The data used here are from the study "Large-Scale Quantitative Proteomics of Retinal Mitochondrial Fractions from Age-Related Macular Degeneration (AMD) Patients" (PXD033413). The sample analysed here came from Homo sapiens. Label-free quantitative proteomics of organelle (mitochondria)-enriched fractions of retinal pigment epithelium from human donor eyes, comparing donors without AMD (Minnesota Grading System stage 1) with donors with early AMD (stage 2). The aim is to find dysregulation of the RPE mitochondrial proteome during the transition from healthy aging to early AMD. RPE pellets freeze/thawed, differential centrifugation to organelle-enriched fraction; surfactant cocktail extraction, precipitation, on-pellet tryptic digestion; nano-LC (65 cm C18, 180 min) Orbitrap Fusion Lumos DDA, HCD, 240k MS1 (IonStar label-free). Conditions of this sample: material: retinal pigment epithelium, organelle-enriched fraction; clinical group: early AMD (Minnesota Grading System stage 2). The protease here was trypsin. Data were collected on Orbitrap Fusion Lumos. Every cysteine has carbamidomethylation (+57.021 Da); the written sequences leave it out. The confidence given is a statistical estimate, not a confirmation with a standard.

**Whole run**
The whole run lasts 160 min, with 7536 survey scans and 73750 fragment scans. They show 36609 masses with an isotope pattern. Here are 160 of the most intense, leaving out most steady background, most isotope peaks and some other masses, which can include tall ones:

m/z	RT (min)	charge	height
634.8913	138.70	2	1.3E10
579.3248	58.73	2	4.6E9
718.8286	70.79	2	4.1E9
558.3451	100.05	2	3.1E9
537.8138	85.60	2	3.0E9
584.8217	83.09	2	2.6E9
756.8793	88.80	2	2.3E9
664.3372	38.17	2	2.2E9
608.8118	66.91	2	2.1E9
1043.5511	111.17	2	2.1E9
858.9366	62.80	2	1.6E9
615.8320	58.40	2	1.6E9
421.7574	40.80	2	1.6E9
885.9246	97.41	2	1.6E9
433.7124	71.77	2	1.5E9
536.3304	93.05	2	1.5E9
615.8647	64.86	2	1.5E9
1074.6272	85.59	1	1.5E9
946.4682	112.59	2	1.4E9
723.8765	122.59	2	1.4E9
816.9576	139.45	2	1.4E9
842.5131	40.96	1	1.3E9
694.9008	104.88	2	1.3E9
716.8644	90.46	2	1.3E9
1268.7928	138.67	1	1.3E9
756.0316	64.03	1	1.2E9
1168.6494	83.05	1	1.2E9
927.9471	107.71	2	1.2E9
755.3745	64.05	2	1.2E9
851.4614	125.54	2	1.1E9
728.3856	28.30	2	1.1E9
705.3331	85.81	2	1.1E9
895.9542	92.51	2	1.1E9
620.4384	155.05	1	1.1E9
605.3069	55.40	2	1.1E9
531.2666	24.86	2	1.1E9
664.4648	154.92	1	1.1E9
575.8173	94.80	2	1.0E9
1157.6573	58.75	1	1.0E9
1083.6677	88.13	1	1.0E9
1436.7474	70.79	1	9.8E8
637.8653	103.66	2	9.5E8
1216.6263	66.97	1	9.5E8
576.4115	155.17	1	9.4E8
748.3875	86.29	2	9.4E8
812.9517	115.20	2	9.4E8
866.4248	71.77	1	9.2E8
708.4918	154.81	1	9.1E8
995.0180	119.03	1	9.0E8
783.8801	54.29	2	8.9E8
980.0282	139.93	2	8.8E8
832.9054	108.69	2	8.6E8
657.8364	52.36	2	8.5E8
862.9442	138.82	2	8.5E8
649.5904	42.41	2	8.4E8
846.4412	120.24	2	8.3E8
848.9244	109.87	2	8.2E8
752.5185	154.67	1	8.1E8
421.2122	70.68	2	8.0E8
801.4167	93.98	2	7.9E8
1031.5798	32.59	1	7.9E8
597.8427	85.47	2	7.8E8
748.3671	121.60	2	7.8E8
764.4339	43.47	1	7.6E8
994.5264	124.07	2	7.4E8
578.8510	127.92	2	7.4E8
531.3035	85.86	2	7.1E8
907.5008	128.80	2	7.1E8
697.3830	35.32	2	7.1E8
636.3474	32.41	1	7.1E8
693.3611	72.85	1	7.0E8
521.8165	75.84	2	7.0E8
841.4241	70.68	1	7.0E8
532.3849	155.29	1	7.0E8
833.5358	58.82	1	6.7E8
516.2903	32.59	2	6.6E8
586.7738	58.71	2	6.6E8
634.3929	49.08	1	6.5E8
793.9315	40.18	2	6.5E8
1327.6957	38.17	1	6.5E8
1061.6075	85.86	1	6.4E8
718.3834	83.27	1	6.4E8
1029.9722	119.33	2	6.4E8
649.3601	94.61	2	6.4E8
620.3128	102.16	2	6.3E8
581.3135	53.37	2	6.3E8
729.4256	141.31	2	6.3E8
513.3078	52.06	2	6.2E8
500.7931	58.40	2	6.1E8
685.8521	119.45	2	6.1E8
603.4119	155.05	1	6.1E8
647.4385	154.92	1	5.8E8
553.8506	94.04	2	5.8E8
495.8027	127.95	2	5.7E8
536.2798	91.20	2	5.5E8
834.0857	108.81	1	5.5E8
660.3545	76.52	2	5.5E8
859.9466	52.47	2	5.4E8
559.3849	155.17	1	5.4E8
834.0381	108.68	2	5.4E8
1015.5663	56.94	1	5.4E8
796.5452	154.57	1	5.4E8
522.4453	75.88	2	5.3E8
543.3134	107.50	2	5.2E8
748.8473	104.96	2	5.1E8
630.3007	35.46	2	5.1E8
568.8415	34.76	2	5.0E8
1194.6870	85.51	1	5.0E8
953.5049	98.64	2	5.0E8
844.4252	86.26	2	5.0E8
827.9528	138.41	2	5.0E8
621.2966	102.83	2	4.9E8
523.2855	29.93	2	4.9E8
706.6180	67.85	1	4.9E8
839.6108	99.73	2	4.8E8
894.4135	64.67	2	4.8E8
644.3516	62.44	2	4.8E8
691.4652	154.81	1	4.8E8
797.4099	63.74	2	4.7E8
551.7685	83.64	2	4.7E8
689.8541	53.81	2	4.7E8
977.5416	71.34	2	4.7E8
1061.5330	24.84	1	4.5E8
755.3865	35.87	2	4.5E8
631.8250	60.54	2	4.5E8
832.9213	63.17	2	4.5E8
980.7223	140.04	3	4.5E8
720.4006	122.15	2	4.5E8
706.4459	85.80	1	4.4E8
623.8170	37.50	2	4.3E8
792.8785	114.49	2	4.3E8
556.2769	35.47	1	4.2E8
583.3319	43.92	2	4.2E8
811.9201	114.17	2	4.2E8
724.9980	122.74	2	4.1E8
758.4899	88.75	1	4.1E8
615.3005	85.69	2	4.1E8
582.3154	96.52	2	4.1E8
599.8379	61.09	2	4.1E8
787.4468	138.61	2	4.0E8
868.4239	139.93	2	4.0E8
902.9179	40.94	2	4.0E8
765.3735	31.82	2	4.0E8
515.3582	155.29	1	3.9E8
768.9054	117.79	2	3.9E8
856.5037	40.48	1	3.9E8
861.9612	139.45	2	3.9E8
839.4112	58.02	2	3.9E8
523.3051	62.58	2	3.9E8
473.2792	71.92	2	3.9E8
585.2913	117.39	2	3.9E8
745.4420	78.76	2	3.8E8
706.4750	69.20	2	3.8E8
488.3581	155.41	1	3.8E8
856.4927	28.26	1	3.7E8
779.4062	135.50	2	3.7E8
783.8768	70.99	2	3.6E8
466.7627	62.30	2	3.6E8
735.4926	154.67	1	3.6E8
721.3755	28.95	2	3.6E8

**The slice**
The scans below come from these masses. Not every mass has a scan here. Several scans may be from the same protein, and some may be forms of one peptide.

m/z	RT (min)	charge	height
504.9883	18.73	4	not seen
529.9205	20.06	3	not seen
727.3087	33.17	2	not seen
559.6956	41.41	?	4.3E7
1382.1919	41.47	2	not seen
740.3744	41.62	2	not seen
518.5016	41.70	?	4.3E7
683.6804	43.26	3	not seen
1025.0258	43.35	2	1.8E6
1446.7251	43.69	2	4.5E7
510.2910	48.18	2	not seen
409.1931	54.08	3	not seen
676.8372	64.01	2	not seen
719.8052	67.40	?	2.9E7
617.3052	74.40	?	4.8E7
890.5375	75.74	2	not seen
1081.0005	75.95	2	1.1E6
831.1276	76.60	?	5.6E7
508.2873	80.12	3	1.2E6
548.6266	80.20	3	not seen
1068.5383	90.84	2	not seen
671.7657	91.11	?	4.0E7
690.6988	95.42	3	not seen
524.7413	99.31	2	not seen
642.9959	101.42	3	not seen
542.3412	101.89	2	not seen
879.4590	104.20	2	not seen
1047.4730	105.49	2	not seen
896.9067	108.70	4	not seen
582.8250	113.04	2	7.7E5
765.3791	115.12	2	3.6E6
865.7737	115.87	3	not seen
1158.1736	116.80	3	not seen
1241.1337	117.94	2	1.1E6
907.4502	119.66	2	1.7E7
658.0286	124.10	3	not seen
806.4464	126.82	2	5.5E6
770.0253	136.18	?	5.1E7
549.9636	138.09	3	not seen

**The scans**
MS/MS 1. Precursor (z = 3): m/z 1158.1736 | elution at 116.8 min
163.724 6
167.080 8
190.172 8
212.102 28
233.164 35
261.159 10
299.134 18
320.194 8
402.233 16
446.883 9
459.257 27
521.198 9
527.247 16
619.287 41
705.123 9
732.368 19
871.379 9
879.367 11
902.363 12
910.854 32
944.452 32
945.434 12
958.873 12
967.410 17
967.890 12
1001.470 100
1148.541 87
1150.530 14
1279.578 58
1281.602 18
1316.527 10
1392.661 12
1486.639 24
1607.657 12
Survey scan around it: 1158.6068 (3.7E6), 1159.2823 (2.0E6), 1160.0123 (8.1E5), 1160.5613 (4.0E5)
Ions assigned: 402.233 [y4], 459.257 [y5], 619.287 [y6], 732.368 [y7], 944.452 [y9], 1001.470 [y10], 1148.541 [y11], 1279.578 [y12], 1392.661 [y13], 261.159 [b2], 902.363 [b16++], 233.164 [a2], 212.102 [int PN], 299.134 [int PNS], 527.247 [int PNSLD]
Likeliest peptide: LFPNSLDQTDM[Oxidation]HGDSEYNIMFGPDICGPGTK (high)
Protein: Calreticulin (CALR, P27797)

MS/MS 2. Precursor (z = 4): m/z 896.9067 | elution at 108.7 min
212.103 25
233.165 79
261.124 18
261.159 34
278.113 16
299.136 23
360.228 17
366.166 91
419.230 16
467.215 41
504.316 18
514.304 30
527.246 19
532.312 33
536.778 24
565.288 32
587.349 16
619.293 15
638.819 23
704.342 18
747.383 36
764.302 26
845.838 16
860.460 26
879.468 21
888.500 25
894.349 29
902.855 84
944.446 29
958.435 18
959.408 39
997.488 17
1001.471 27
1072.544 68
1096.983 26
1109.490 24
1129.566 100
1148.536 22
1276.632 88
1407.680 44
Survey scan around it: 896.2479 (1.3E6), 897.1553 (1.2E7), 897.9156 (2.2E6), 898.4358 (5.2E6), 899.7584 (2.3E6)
Ions assigned: 587.349 [y6], 747.383 [y7], 860.460 [y8], 1072.544 [y10], 536.778 [y10++], 1129.566 [y11], 565.288 [y11++], 1276.632 [y12], 638.819 [y12++], 1407.680 [y13], 704.342 [y13++], 261.159 [b2], 233.165 [a2], 212.103 [int PN], 278.113 [int YN], 299.136 [int PNS], 527.246 [int PNSLD]
Likeliest peptide: LFPNSLDQTDMHGDSEYNIMFGPDICGPGTKK (high)
Protein: Calreticulin (CALR, P27797)

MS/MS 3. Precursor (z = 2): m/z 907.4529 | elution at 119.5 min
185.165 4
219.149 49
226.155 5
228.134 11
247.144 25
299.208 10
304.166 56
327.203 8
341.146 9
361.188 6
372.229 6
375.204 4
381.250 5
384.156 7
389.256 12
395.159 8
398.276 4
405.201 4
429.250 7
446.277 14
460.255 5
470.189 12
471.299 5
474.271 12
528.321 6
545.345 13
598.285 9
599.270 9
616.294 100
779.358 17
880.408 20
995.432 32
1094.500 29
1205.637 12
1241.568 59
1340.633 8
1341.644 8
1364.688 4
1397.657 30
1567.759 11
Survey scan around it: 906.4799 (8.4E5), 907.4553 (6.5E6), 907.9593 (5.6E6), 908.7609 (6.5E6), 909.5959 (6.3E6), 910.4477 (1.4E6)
Ions assigned: 405.201 [y3], 616.294 [y5], 779.358 [y6], 880.408 [y7], 995.432 [y8], 1094.500 [y9], 1241.568 [y10], 1340.633 [y11], 1397.657 [y12], 1567.759 [y14], 247.144 [b2], 304.166 [b3], 474.271 [b5], 598.285 [y5-H2O], 599.270 [y5-NH3], 219.149 [a2], 446.277 [a5], 228.134 [int GLG], 327.203 [int VGLG], 341.146 [int PNE], 470.189 [int PNEE], 1341.644 [y11 isotope]
Likeliest peptide: FVGLGVFVDTYPNEEK (very high)
Protein: VIP36-like protein (LMAN2L, Q9H0V9)

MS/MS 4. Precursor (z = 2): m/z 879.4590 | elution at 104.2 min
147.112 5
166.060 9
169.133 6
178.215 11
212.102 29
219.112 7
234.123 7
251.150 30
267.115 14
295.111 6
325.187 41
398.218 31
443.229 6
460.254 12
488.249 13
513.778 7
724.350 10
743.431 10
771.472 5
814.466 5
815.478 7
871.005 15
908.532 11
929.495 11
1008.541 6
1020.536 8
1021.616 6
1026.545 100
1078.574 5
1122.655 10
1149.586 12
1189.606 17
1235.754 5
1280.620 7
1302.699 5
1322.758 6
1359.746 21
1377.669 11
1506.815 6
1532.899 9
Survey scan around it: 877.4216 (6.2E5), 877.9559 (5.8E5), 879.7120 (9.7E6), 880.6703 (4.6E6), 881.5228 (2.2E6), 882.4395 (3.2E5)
Ions assigned: 147.112 [y1], 929.495 [y9], 1026.545 [y10], 513.778 [y10++], 1189.606 [y11], 1302.699 [y12], 1008.541 [y10-H2O], 325.187 [int PNL], 488.249 [int PNLY]
Likeliest peptide: LMPNLYPPETIADGVK (high)
Protein: Serine racemase (SRR, Q9GZT4)
Looks chimeric with: IHFPLATYAPVISAEK (2+), giving 251.150 [b2], 398.218 [b3], 743.431 [y7], 814.466 [y8], 1078.574 [y10], 1359.746 [y13], 1506.815 [y14]

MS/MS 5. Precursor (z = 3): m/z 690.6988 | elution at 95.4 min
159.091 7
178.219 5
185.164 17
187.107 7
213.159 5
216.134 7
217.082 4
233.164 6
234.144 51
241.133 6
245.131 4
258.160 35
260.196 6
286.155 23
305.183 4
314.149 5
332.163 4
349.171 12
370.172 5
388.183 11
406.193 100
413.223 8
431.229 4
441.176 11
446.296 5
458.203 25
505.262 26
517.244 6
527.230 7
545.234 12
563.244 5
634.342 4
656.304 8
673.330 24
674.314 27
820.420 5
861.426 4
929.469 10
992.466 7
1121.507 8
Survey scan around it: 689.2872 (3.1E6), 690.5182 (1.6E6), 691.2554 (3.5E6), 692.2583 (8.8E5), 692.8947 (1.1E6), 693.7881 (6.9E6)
Ions assigned: 305.183 [y3], 634.342 [y6], 820.420 [y7], 929.469 [y18++], 213.159 [b2], 187.107 [y2-NH3], 185.164 [a2], 159.091 [immonium W]
Likeliest peptide: VLGTASADHTALLWSIETGK (low)
Protein: WD repeat-containing protein 37 (WDR37, Q9Y2I8), if the peptide is right

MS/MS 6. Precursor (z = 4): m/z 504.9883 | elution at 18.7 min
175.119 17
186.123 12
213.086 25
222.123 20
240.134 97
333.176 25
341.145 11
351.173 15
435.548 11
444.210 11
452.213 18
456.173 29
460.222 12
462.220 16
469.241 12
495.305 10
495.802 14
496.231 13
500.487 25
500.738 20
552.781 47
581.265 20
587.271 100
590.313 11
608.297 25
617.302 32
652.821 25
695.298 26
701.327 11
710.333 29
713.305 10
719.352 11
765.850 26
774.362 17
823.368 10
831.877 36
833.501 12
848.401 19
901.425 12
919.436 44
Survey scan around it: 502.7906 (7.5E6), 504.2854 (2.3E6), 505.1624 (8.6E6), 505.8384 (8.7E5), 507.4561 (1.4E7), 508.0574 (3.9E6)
Ions assigned: 333.176 [y3], 462.220 [y4], 590.313 [y5], 719.352 [y6], 848.401 [y7], 919.436 [y8], 460.222 [y8++], 552.781 [y10++], 617.302 [y11++], 652.821 [y12++], 435.548 [y12+++], 710.333 [y13++], 774.362 [y14++], 831.877 [y15++], 587.271 [y16+++], 713.305 [b6], 581.265 [b16+++], 444.210 [y4-H2O], 351.173 [y6-H2O++], 901.425 [y8-H2O], 608.297 [y11-H2O++], 701.327 [y13-H2O++], 765.850 [y14-NH3++], 823.368 [y15-NH3++], 240.134 [b2-H2O], 452.213 [b4-H2O], 695.298 [b6-H2O], 500.487 [precursor-H2O++++], 186.123 [int GK], 213.086 [int PD], 341.145 [int PDQ], 456.173 [int PDQD], 469.241 [int KPDQ], 500.738 [precursor-H2O++++ isotope]
Likeliest peptide: EKPDQDAEGKAEEKEGEK (very high)
Protein: Brain acid soluble protein 1 (BASP1, P80723)

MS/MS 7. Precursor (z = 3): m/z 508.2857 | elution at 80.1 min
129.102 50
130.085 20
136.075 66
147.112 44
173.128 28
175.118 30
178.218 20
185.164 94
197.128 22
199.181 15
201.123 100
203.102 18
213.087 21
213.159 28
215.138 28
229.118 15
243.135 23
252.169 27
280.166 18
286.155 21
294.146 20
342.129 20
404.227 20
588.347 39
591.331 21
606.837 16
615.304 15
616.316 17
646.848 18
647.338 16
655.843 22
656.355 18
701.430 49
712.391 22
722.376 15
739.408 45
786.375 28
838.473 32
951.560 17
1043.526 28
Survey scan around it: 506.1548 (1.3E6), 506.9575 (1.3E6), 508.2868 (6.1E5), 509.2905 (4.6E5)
Ions assigned: 147.112 [y1], 739.408 [y6], 838.473 [y7], 951.560 [y8], 591.331 [y10++], 655.843 [y11++], 712.391 [y12++], 213.159 [b2], 129.102 [y1-H2O], 130.085 [y1-NH3], 722.376 [y6-NH3], 646.848 [y11-H2O++], 647.338 [y11-NH3++], 185.164 [a2]
Likeliest peptide: VLETELVDHVLQK (very high)
Protein: eIF-2-alpha kinase GCN2 (EIF2AK4, Q9P2K8)

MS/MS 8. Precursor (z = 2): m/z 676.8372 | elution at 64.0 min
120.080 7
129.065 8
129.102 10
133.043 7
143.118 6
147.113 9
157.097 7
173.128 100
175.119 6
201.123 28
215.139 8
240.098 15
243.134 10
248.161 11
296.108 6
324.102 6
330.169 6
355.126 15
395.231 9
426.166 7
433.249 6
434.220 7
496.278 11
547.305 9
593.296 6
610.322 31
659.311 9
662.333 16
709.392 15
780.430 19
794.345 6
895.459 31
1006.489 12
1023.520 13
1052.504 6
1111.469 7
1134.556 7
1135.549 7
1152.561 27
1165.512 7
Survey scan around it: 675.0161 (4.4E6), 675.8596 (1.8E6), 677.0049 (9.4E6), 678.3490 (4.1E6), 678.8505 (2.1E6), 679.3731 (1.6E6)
Ions assigned: 147.113 [y1], 248.161 [y2], 395.231 [y3], 496.278 [y4], 610.322 [y5], 709.392 [y6], 780.430 [y7], 895.459 [y8], 1023.520 [y9], 1152.561 [y10], 201.123 [b2], 330.169 [b3], 129.102 [y1-H2O], 593.296 [y5-NH3], 1006.489 [y9-NH3], 1134.556 [y10-H2O], 1135.549 [y10-NH3], 173.128 [a2], 215.139 [int IE-CO], 243.134 [int IE], 120.080 [immonium F]
Likeliest peptide: SIEQDAVNTFTK (very high)
Protein: A-kinase anchor protein 10, mitochondrial (AKAP10, O43572)
Looks chimeric with: SPCYIDKDCDLDIVCR (3+), giving 175.119 [y1], 434.220 [y3], 547.305 [y4], 662.333 [y5], 1165.512 [y9]

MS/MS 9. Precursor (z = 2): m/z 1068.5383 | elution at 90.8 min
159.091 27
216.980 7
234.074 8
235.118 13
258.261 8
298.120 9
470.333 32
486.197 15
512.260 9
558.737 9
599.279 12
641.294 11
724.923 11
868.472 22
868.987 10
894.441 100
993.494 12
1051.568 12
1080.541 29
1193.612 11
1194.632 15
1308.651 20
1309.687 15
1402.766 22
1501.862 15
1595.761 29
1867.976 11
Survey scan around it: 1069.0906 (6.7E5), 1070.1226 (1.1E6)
Ions assigned: 512.260 [y4], 641.294 [y5], 894.441 [y8], 993.494 [y9], 1080.541 [y10], 1193.612 [y11], 1308.651 [y12], 1595.761 [y15], 159.091 [immonium W]
Likeliest peptide: ILWQGTEDLSVPGVEHEAR (high)
Protein: Retinal rod rhodopsin-sensitive cGMP 3',5'-cyclic phosphodiesterase subunit delta (PDE6D, O43924)

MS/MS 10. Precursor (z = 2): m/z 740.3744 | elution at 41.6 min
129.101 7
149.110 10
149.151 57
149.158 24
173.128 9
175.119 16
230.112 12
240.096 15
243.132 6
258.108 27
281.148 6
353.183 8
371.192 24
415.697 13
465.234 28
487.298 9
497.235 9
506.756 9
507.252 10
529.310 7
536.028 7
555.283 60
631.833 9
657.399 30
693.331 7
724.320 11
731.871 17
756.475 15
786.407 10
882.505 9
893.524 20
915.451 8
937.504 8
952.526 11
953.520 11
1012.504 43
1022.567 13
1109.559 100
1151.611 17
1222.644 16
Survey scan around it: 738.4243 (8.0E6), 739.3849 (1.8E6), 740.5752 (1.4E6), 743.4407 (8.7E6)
Ions assigned: 175.119 [y1], 529.310 [y5], 786.407 [y7], 915.451 [y8], 1012.504 [y9], 506.756 [y9++], 1109.559 [y10], 555.283 [y10++], 1222.644 [y11], 258.108 [b2], 371.192 [b3], 240.096 [b2-H2O], 353.183 [b3-H2O], 230.112 [a2], 243.132 [int EL]
Likeliest peptide: QELPPEEQGPSIR (very high)
Protein: Protein unc-13 homolog B (UNC13B, O14795)
Looks chimeric with: SLQEEHVAVAQLR (2+), giving 487.298 [y4], 657.399 [y6], 724.320 [b6], 756.475 [y7], 1022.567 [y9], 1151.611 [y10]

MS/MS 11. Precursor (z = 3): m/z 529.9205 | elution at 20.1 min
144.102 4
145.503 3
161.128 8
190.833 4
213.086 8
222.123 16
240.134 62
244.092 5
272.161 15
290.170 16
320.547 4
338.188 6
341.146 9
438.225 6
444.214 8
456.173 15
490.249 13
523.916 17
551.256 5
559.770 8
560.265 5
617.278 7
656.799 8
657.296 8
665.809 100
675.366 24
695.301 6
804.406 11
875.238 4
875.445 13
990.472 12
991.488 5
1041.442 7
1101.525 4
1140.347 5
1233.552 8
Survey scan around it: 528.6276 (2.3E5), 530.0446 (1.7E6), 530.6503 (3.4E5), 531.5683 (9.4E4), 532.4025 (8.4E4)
Relative to scan 6, the neutral mass is about 429.18 Da lighter. Moved by the same mass, divided by the ion's charge: that scan's y6 to 290.170 (y2 here), y8 to 490.249 (y4 here), y10++ to 338.188 (y6++ here), y12++ to 438.225 (y8++ here), y14++ to 559.770 (y10++ here).
Ions assigned: 290.170 [y2], 490.249 [y4], 675.366 [y6], 338.188 [y6++], 804.406 [y7], 875.445 [y8], 438.225 [y8++], 990.472 [y9], 559.770 [y10++], 1233.552 [y11], 617.278 [y11++], 665.809 [y12++], 272.161 [y2-H2O], 551.256 [y10-NH3++], 656.799 [y12-H2O++], 657.296 [y12-NH3++], 240.134 [b2-H2O], 695.301 [b6-H2O], 523.916 [precursor-H2O+++], 213.086 [int PD], 244.092 [int DQ], 341.146 [int PDQ], 456.173 [int PDQD]
Likeliest peptide: EKPDQDAEGKAEE[Methyl]K (low) / EKPDQDAEGKAEEK[Methyl] (very low)
Protein: Brain acid soluble protein 1 (BASP1, P80723)

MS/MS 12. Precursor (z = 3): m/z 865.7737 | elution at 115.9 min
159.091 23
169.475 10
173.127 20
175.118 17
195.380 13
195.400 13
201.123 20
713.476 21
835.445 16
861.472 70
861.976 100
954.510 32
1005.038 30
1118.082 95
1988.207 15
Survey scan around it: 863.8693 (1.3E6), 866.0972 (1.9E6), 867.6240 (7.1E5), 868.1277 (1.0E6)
Ions assigned: 175.118 [y1], 861.472 [y16++], 954.510 [y17++], 1005.038 [y18++], 1118.082 [y20++], 201.123 [b2], 173.127 [a2], 159.091 [immonium W], 861.976 [y16++ isotope]
Likeliest peptide: SLCPETWPTWAGRPQDGVAVLVR (high)
Protein: Unconventional myosin-Ic (MYO1C, O00159)

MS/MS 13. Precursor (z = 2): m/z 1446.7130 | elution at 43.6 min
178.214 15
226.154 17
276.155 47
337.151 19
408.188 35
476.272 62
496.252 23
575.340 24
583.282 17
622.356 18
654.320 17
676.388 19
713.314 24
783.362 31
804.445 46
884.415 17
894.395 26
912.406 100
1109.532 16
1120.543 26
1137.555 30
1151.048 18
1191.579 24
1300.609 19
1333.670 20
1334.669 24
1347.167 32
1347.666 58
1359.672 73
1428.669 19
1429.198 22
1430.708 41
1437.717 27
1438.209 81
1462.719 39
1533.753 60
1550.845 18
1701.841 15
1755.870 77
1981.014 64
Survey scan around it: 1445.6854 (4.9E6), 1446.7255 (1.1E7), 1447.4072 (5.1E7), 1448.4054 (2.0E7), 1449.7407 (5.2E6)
Ions assigned: 276.155 [y2], 476.272 [y4], 575.340 [y5], 676.388 [y6], 804.445 [y7], 1120.543 [y10], 1191.579 [y11], 1359.672 [y13], 1430.708 [y14], 1755.870 [y17], 1981.014 [y19], 1347.167 [y27++], 496.252 [b6], 583.282 [b7], 654.320 [b8], 783.362 [b9], 912.406 [b10], 1137.555 [b12], 1333.670 [b14], 1462.719 [b15], 1533.753 [b16], 1701.841 [b18], 337.151 [b4-NH3], 408.188 [b5-NH3], 894.395 [b10-H2O], 884.415 [a10], 1437.717 [precursor-H2O++], 1438.209 [precursor-NH3++], 226.154 [int PK], 622.356 [int PKPVEA], 1334.669 [b14 isotope], 1347.666 [y27++ isotope]
Likeliest peptide: AQGPAASAEEPKPVEAPAANSDQTVTVKE (very high)
Protein: Brain acid soluble protein 1 (BASP1, P80723)

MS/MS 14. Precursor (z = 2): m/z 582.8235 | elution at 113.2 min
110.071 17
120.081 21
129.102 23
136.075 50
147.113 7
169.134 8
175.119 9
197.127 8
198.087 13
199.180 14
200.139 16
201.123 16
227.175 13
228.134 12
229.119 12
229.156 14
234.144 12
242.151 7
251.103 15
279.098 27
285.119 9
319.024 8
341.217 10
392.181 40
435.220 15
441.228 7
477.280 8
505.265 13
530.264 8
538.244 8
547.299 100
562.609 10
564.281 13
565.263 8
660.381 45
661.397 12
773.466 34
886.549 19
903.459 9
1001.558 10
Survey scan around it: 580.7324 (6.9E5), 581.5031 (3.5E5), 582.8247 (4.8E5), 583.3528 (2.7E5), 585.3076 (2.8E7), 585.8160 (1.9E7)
Ions assigned: 175.119 [y1], 547.299 [y4], 660.381 [y5], 773.466 [y6], 886.549 [y7], 279.098 [b2], 392.181 [b3], 505.265 [b4], 251.103 [a2], 199.180 [int LL-CO], 201.123 [int DL-CO], 227.175 [int LL], 229.119 [int DL], 120.081 [immonium F], 136.075 [immonium Y]
Likeliest peptide: YDLLIPQFR (very high)
Protein: eIF-2-alpha kinase GCN2 (EIF2AK4, Q9P2K8)

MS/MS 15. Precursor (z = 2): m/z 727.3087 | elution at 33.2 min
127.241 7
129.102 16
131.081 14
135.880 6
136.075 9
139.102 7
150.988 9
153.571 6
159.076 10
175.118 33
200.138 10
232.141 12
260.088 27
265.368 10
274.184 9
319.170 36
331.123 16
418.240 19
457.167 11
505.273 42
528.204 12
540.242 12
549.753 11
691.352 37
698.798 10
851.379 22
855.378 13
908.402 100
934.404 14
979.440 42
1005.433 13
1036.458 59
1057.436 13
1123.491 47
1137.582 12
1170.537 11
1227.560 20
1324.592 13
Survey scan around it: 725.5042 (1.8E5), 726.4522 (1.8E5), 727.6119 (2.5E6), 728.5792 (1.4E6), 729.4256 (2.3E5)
Ions assigned: none
Likeliest peptide: no peptide assigned

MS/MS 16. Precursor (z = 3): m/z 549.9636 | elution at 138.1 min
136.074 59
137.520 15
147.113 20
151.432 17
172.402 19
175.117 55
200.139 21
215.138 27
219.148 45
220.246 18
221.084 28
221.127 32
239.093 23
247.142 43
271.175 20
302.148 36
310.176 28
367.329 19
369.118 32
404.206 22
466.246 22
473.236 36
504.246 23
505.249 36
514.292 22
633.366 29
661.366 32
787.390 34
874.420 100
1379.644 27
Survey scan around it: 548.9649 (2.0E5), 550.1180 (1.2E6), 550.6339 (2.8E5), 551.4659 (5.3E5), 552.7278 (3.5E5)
Ions assigned: 147.113 [y1], 310.176 [y2], 473.236 [y3], 787.390 [y6], 874.420 [y7], 247.142 [b2], 514.292 [b5], 661.366 [b6], 219.148 [a2], 302.148 [int PGF], 136.074 [immonium Y]
Likeliest peptide: VFLPGFLSSNLYYK (very high)
Protein: A-kinase anchor protein 10, mitochondrial (AKAP10, O43572)

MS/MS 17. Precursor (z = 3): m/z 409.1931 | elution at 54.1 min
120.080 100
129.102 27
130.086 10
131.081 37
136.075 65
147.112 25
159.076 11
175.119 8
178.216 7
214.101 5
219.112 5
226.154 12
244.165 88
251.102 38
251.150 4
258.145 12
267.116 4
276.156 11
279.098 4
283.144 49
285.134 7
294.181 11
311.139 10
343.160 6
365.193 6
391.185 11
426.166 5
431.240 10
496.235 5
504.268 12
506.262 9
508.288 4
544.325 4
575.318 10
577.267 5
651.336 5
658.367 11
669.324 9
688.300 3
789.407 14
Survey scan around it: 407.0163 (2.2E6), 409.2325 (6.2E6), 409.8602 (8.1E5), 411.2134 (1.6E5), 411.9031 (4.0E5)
Ions assigned: 147.112 [y1], 294.181 [y2], 431.240 [y3], 544.325 [y4], 658.367 [y5], 789.407 [y6], 159.076 [b2], 129.102 [y1-H2O], 130.086 [y1-NH3], 131.081 [a2], 251.102 [int DY-CO], 251.150 [int LH], 279.098 [int DY], 285.134 [int HF], 365.193 [int NLH], 496.235 [int MNLH], 120.080 [immonium F], 136.075 [immonium Y]
Likeliest peptide: SADYMNLHFK (very high)
Protein: Protein unc-13 homolog B (UNC13B, O14795) (or a close relative)

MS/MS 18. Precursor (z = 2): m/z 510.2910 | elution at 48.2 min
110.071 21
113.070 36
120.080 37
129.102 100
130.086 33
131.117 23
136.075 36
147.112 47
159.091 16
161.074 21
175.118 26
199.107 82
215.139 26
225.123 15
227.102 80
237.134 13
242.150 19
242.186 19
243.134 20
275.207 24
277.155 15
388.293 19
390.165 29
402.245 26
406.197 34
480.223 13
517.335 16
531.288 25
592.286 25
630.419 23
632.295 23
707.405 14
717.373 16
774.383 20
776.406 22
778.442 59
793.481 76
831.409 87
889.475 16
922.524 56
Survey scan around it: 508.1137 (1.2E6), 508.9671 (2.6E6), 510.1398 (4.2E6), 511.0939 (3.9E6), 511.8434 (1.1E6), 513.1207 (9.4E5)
Ions assigned: 147.112 [y1], 275.207 [y2], 388.293 [y3], 517.335 [y4], 630.419 [y5], 793.481 [y6], 922.524 [y7], 227.102 [b2], 390.165 [b3], 632.295 [b5], 129.102 [y1-H2O], 130.086 [y1-NH3], 199.107 [a2], 215.139 [int LE-CO], 225.123 [int LE-H2O], 242.186 [int LK], 243.134 [int LE], 277.155 [int YL], 406.197 [int EYL], 136.075 [immonium Y]
Likeliest peptide: PEYLELKK (very high)
Protein: Erlin-1 (ERLIN1, O75477)

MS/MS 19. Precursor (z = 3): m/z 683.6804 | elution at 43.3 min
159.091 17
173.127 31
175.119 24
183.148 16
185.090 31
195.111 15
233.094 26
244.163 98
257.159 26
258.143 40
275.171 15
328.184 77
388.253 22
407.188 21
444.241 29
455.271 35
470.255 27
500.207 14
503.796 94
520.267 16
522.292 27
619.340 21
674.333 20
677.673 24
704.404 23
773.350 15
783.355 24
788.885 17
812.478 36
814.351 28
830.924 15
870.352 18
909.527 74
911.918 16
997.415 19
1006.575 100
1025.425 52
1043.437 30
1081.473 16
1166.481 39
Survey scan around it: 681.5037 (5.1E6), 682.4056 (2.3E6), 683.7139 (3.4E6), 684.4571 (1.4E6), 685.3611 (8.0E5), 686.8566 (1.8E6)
Ions assigned: 275.171 [y2], 388.253 [y3], 244.163 [y4++], 812.478 [y7], 909.527 [y8], 455.271 [y8++], 1006.575 [y9], 503.796 [y9++], 830.924 [y15++], 1043.437 [b9], 257.159 [y2-H2O], 258.143 [y2-NH3], 500.207 [b4-H2O], 1025.425 [b9-H2O], 773.350 [b14-NH3++], 233.094 [a2], 677.673 [precursor-H2O+++], 195.111 [int PP], 328.184 [int DLV], 407.188 [int PPPD], 619.340 [int PPPDLV]
Likeliest peptide: EMKEDATTHPPPDLVLQK (high)
Protein: Protein unc-13 homolog B (UNC13B, O14795)

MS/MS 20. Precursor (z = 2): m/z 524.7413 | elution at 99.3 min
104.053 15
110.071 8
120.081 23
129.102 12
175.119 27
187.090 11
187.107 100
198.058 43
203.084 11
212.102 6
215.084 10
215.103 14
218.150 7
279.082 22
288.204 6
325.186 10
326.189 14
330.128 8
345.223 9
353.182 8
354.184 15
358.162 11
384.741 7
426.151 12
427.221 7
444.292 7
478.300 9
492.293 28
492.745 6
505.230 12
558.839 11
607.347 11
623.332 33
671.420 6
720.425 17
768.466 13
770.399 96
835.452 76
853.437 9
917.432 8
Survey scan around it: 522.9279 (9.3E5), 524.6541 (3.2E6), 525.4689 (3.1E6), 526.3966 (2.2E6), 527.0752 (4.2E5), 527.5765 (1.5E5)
Ions assigned: 175.119 [y1], 288.204 [y2], 492.293 [y4], 623.332 [y5], 770.399 [y6], 917.432 [y7], 279.082 [b2], 426.151 [b3], 853.437 [y7-CH4SO], 215.084 [b2-CH4SO], 492.745 [precursor-CH4SO++], 104.053 [immonium M], 120.081 [immonium F]
Likeliest peptide: MM[Oxidation]FMGFIR (high) / M[Oxidation]MFMGFIR (very low)
Protein: Peroxiredoxin-like 2A (PRXL2A, Q9BRX8)
Looks chimeric with: DVDLEFLAK (2+), giving 215.103 [b2], 218.150 [y2], 330.128 [b3], 478.300 [y4], 607.347 [y5], 720.425 [y6], 835.452 [y7]

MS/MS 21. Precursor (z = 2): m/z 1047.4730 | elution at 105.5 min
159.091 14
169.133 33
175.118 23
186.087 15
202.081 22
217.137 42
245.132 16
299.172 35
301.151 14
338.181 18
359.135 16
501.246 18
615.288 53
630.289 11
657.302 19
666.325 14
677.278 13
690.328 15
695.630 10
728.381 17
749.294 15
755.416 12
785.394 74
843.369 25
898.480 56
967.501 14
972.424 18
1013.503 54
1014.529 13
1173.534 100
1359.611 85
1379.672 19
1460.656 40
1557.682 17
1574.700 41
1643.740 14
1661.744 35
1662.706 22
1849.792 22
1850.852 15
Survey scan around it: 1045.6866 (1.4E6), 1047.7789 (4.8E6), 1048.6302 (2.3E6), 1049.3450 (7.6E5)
Ions assigned: 175.118 [y1], 338.181 [y2], 501.246 [y3], 615.288 [y4], 728.381 [y5], 785.394 [y6], 898.480 [y7], 1013.503 [y8], 1173.534 [y9], 1359.611 [y10], 1460.656 [y11], 1574.700 [y12], 1661.744 [y13], 1849.792 [y15], 245.132 [b2], 1557.682 [y12-NH3], 1643.740 [y13-H2O], 217.137 [a2], 202.081 [int SN], 159.091 [immonium W]
Likeliest peptide: LMSTSNTWCDLGINYYR (very high)
Protein: Superkiller complex protein 3 (SKIC3, Q6PGP7)

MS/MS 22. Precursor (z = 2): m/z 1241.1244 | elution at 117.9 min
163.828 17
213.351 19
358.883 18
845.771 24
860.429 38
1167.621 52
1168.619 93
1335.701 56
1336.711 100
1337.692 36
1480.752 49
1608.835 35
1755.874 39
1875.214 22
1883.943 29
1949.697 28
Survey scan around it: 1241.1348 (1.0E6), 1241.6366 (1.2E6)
Ions assigned: none
Likeliest peptide: unidentified

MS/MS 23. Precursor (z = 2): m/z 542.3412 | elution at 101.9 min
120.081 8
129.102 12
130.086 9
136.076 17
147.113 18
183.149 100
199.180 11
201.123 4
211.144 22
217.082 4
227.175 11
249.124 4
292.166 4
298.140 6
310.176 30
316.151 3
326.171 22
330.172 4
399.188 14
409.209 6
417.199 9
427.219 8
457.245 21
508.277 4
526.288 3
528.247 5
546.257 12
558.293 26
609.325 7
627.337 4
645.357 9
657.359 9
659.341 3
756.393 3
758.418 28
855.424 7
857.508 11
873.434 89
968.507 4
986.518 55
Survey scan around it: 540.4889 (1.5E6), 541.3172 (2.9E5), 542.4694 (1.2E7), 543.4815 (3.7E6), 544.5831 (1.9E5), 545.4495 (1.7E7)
Ions assigned: 147.113 [y1], 645.357 [y7], 857.508 [y9], 227.175 [b2], 129.102 [y1-H2O], 130.086 [y1-NH3], 627.337 [y7-H2O], 199.180 [a2]
Likeliest peptide: LLVIGDLGVGK (high)
Protein: Ras-related protein Rab-38 (RAB38, P57729)

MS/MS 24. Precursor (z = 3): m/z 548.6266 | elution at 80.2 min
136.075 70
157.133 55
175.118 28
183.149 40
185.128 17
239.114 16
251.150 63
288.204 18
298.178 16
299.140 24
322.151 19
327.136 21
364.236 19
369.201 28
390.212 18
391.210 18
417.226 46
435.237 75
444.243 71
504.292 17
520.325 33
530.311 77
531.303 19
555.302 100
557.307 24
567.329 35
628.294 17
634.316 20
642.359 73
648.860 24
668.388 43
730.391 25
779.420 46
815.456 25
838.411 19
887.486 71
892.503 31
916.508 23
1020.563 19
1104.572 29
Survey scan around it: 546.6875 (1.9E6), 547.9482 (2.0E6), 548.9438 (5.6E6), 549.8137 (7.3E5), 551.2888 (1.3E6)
Ions assigned: 175.118 [y1], 369.201 [y3], 555.302 [y5], 668.388 [y6], 815.456 [y7], 916.508 [y8], 1104.572 [y10]
Likeliest peptide: IGQQLGMTFISVGHR (very high)
Protein: Lysosomal cobalamin transporter ABCD4 (ABCD4, O14678)
Looks chimeric with: ALYYLQIHPQELR (3+), giving 185.128 [b2], 288.204 [y2], 642.359 [y5], 779.420 [y6], 892.503 [y7], 1020.563 [y8]

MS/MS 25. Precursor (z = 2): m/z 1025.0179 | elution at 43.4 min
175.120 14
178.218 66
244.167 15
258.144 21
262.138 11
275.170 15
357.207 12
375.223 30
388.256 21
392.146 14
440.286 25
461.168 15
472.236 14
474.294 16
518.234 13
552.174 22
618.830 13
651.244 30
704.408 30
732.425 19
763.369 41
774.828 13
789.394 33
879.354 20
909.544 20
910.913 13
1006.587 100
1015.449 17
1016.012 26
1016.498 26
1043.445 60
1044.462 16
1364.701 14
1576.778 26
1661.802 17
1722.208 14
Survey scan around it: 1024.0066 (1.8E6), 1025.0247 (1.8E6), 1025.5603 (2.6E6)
Same neutral mass as scan 19, at another charge and at about the same time. Recurring here: scan 19's b9, y2, y3, y8 and y9.
Ions assigned: 275.170 [y2], 388.256 [y3], 909.544 [y8], 1006.587 [y9], 518.234 [b4], 1043.445 [b9], 1661.802 [b15], 258.144 [y2-NH3], 1015.449 [a9], 1016.012 [precursor-H2O++], 1016.498 [precursor-NH3++]
Likeliest peptide: EMKEDATTHPPPDLVLQK (high)
Protein: Protein unc-13 homolog B (UNC13B, O14795)

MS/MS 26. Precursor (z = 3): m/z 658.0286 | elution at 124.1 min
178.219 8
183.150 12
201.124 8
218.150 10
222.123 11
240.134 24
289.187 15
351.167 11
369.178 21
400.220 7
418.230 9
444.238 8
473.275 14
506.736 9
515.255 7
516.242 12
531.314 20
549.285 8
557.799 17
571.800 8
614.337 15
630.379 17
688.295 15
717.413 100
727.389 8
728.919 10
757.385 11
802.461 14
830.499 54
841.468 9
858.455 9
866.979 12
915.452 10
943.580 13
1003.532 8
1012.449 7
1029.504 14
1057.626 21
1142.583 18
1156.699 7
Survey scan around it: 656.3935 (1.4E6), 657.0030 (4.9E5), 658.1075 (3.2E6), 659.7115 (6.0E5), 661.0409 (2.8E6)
Ions assigned: 218.150 [y2], 289.187 [y3], 418.230 [y4], 531.314 [y5], 630.379 [y6], 717.413 [y7], 830.499 [y8], 943.580 [y9], 1057.626 [y10], 1156.699 [y11], 728.919 [y14++], 802.461 [y15++], 866.979 [y16++], 240.134 [b2], 369.178 [b3], 516.242 [b4], 688.295 [b6], 915.452 [b8], 1029.504 [b9], 515.255 [b9++], 1142.583 [b10], 571.800 [b10++], 201.124 [y2-NH3], 400.220 [y4-H2O], 858.455 [y16-NH3++], 222.123 [b2-H2O], 351.167 [b3-H2O], 506.736 [b9-NH3++]
Likeliest peptide: [Glu->pyro-Glu]-EKEFGDKVNLLSVLEAAK (moderate)
Protein: Peroxiredoxin-like 2A (PRXL2A, Q9BRX8), if the peptide is right

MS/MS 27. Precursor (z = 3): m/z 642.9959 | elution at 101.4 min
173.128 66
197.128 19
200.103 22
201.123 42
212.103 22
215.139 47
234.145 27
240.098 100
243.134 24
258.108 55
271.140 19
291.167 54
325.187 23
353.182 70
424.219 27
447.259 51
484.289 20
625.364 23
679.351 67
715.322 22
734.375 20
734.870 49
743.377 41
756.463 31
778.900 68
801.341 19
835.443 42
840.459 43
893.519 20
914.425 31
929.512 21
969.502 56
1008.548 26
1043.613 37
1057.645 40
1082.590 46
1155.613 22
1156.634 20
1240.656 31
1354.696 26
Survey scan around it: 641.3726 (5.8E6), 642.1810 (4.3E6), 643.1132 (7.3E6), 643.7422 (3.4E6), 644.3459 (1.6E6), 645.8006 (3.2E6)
Ions assigned: 234.145 [y2], 291.167 [y3], 447.259 [y5], 756.463 [y8], 893.519 [y9], 1008.548 [y10], 1155.613 [y11], 679.351 [y13++], 743.377 [y14++], 778.900 [y15++], 835.443 [y16++], 258.108 [b2], 625.364 [y7-H2O], 734.375 [y14-H2O++], 734.870 [y14-NH3++], 240.098 [b2-H2O], 353.182 [b3-H2O], 424.219 [b4-H2O], 197.128 [int PV], 200.103 [int AQ], 271.140 [int AQA]
Likeliest peptide: EQLAQAMFDHIPVGVGSK (very high)
Protein: RNA-splicing ligase RtcB homolog (RTCB, Q9Y3I0)
Looks chimeric with: ISIEMNGTLEDQLSHLK (3+), giving 201.123 [b2], 484.289 [y4], 840.459 [y7], 969.502 [y8], 1082.590 [y9], 1240.656 [y11], 1354.696 [y12]

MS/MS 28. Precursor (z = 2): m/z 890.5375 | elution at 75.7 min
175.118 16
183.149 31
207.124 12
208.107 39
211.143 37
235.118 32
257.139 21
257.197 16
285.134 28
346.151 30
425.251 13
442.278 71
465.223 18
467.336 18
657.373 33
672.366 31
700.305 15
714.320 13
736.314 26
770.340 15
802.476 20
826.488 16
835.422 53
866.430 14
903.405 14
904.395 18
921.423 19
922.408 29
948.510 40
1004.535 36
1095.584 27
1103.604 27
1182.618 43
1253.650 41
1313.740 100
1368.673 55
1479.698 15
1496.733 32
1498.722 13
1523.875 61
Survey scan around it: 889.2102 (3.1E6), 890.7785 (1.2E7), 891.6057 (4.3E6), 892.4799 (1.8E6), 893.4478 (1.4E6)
Ions assigned: 175.118 [y1], 802.476 [y7], 1004.535 [y9], 1103.604 [y10], 1313.740 [y12], 657.373 [y12++], 1523.875 [y14], 826.488 [y15++], 257.197 [b2], 467.336 [b4], 672.366 [y6-NH3]
Likeliest peptide: KKPLPLVSDLSLVQSR (high)
Protein: Protein unc-13 homolog B (UNC13B, O14795)

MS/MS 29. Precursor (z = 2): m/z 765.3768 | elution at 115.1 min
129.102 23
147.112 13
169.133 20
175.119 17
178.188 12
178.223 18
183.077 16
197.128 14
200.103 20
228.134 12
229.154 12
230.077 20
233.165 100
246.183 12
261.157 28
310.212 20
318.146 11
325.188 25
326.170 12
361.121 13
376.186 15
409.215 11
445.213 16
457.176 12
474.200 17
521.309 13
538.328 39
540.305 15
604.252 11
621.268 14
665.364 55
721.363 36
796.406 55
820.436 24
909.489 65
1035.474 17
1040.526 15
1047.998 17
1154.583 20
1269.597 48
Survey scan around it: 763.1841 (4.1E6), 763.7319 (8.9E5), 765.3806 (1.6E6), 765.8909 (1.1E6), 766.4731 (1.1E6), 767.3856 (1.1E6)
Ions assigned: 147.112 [y1], 246.183 [y2], 521.309 [y5], 665.364 [y7], 796.406 [y8], 909.489 [y9], 1040.526 [y10], 1154.583 [y11], 1269.597 [y12], 261.157 [b2], 376.186 [b3], 621.268 [b5], 129.102 [y1-H2O], 229.154 [y2-NH3], 604.252 [b5-NH3], 233.165 [a2], 230.077 [int DN], 474.200 [int IDNM]
Likeliest peptide: FIDNMLMGSGAFVK (very high)
Protein: Endoribonuclease Dicer (DICER1, Q9UPY3)

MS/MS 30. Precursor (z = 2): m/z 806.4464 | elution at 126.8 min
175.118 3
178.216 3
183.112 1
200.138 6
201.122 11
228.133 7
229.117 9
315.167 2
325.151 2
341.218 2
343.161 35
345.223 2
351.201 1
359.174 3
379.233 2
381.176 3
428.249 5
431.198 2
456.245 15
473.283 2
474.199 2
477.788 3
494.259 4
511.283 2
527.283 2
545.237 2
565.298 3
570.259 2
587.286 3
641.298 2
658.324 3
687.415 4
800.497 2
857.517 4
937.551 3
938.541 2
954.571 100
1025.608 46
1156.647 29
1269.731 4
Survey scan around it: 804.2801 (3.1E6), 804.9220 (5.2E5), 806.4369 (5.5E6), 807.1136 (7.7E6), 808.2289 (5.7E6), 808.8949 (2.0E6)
Ions assigned: 175.118 [y1], 345.223 [y3], 473.283 [y4], 687.415 [y6], 800.497 [y7], 857.517 [y8], 954.571 [y9], 477.788 [y9++], 1025.608 [y10], 1156.647 [y11], 1269.731 [y12], 229.117 [b2], 343.161 [b3], 456.245 [b4], 587.286 [b5], 658.324 [b6], 937.551 [y9-NH3], 325.151 [b3-H2O], 570.259 [b5-NH3], 641.298 [b6-NH3], 201.122 [a2], 315.167 [a3], 428.249 [a4], 200.138 [int LN-CO], 228.133 [int LN], 341.218 [int LNL], 359.174 [int NLM]
Likeliest peptide: DLNLMAPGLTIQAVR (very high)
Protein: Erlin-1 (ERLIN1, O75477)

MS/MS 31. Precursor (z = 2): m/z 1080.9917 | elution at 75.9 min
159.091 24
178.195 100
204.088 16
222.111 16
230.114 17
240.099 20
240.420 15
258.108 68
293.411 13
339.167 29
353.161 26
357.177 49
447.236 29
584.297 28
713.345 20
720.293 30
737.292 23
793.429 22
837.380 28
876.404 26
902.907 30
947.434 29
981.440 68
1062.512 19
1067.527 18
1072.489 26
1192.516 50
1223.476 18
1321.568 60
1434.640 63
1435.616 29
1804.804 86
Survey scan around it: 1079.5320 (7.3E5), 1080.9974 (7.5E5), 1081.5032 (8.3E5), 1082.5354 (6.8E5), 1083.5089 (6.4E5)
Ions assigned: 447.236 [y3], 584.297 [y4], 713.345 [y5], 876.404 [y6], 947.434 [y7], 1192.516 [y9], 1321.568 [y10], 1434.640 [y11], 1804.804 [y14], 902.907 [y14++], 258.108 [b2], 357.177 [b3], 240.099 [b2-H2O], 339.167 [b3-H2O], 230.114 [a2], 1072.489 [precursor-NH3++], 159.091 [immonium W]
Likeliest peptide: QEVPSWLENMAYEHHYK (very high)
Protein: ATP-dependent RNA helicase DDX3X (DDX3X, O00571) (or a close relative)

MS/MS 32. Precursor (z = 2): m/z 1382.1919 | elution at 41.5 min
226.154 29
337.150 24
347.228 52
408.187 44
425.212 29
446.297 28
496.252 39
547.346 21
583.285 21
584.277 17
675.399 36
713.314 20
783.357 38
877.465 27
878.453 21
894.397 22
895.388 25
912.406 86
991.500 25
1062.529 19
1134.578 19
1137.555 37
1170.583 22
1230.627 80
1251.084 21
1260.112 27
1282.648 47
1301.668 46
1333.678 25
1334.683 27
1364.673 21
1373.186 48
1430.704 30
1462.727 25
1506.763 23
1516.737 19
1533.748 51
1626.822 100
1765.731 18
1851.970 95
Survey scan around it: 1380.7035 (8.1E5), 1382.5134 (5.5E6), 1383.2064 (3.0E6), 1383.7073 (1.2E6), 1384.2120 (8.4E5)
Against scan 13, the neutral mass is about 129.04 Da lighter. Recurring here: scan 13's b6, b7, b9, b10, b12, b14, b15 and b16. Shifted by that mass: scan 13's y4 to 347.228 (y3 here), y5 to 446.297 (y4 here), y6 to 547.346 (y5 here), y7 to 675.399 (y6 here), y10 to 991.500 (y9 here).
Ions assigned: 347.228 [y3], 446.297 [y4], 547.346 [y5], 675.399 [y6], 877.465 [y8], 991.500 [y9], 1062.529 [y10], 1230.627 [y12], 1301.668 [y13], 1430.704 [y14], 1626.822 [y16], 1851.970 [y18], 1134.578 [y22++], 1282.648 [y26++], 425.212 [b5], 496.252 [b6], 583.285 [b7], 783.357 [b9], 912.406 [b10], 1137.555 [b12], 1333.678 [b14], 1462.727 [b15], 1533.748 [b16], 337.150 [b4-NH3], 408.187 [b5-NH3], 894.397 [b10-H2O], 895.388 [b10-NH3], 1516.737 [b16-NH3], 1251.084 [b26-NH3++], 1373.186 [precursor-H2O++], 226.154 [int PK], 1334.683 [b14 isotope]
Likeliest peptide: AQGPAASAEEPKPVEAPAANSDQTVTVK (very high)
Protein: Brain acid soluble protein 1 (BASP1, P80723)

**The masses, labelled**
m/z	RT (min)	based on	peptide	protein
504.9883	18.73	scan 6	EKPDQDAEGKAEEKEGEK	BASP1
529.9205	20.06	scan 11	EKPDQDAEGKAEE[Methyl]K (site uncertain)	BASP1
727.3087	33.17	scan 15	unassigned	-
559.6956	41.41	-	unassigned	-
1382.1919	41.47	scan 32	AQGPAASAEEPKPVEAPAANSDQTVTVK	BASP1
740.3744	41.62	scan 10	QELPPEEQGPSIR	UNC13B
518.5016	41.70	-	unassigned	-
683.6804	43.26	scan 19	EMKEDATTHPPPDLVLQK	UNC13B
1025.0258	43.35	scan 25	EMKEDATTHPPPDLVLQK	UNC13B
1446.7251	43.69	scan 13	AQGPAASAEEPKPVEAPAANSDQTVTVKE	BASP1
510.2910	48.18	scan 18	PEYLELKK	ERLIN1
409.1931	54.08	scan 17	SADYMNLHFK	UNC13B (or a close relative)
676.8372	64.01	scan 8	SIEQDAVNTFTK	AKAP10
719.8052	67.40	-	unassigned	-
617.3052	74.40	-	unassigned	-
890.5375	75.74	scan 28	KKPLPLVSDLSLVQSR	UNC13B
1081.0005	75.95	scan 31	QEVPSWLENMAYEHHYK	DDX3X (or a close relative)
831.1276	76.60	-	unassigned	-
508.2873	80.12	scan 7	VLETELVDHVLQK	EIF2AK4
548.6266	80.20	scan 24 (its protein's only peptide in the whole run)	IGQQLGMTFISVGHR	ABCD4 (rests on one peptide)
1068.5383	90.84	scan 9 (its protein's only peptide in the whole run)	ILWQGTEDLSVPGVEHEAR	PDE6D (rests on one peptide)
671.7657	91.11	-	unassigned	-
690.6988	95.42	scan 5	VLGTASADHTALLWSIETGK (uncertain)	WDR37, if the peptide is right
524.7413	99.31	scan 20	MM[Oxidation]FMGFIR (site uncertain)	PRXL2A
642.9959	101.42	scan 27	EQLAQAMFDHIPVGVGSK	RTCB
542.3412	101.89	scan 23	LLVIGDLGVGK	RAB38
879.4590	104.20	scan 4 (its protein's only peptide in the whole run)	LMPNLYPPETIADGVK	SRR (rests on one peptide)
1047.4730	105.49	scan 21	LMSTSNTWCDLGINYYR	SKIC3
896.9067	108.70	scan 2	LFPNSLDQTDMHGDSEYNIMFGPDICGPGTKK	CALR
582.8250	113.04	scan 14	YDLLIPQFR	EIF2AK4
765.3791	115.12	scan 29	FIDNMLMGSGAFVK	DICER1
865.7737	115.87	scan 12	SLCPETWPTWAGRPQDGVAVLVR	MYO1C
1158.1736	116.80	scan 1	LFPNSLDQTDM[Oxidation]HGDSEYNIMFGPDICGPGTK	CALR
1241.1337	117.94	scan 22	unassigned	-
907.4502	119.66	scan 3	FVGLGVFVDTYPNEEK	LMAN2L
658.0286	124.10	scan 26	[Glu->pyro-Glu]-EKEFGDKVNLLSVLEAAK (uncertain)	PRXL2A, if the peptide is right
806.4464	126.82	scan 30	DLNLMAPGLTIQAVR	ERLIN1
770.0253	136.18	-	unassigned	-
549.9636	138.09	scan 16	VFLPGFLSSNLYYK	AKAP10

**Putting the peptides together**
- Scans 1 and 2: 2 peptides of Calreticulin (CALR, P27797). These scans cover residues 112-143 of its 417 residues.
- Scans 6, 11, 13 and 32: 4 peptides of Brain acid soluble protein 1 (BASP1, P80723). These scans cover residues 56-73 and 199-227 of its 227 residues.
- Scans 7 and 14: 2 peptides of eIF-2-alpha kinase GCN2 (EIF2AK4, Q9P2K8). These scans cover residues 1352-1360 and 1477-1489 of its 1649 residues.
- Scans 8 and 16: 2 peptides of A-kinase anchor protein 10, mitochondrial (AKAP10, O43572). These scans cover residues 293-304 and 490-503 of its 662 residues.
- Scans 10, 17, 19, 25 and 28: 4 peptides of Protein unc-13 homolog B (UNC13B, O14795). These scans cover residues 333-350, 422-437, 951-963 and 1030-1039 of its 1591 residues. 1 of the peptides could also come from a close relative.
- Scans 18 and 30: 2 peptides of Erlin-1 (ERLIN1, O75477). These scans cover residues 157-171 and 280-287 of its 348 residues.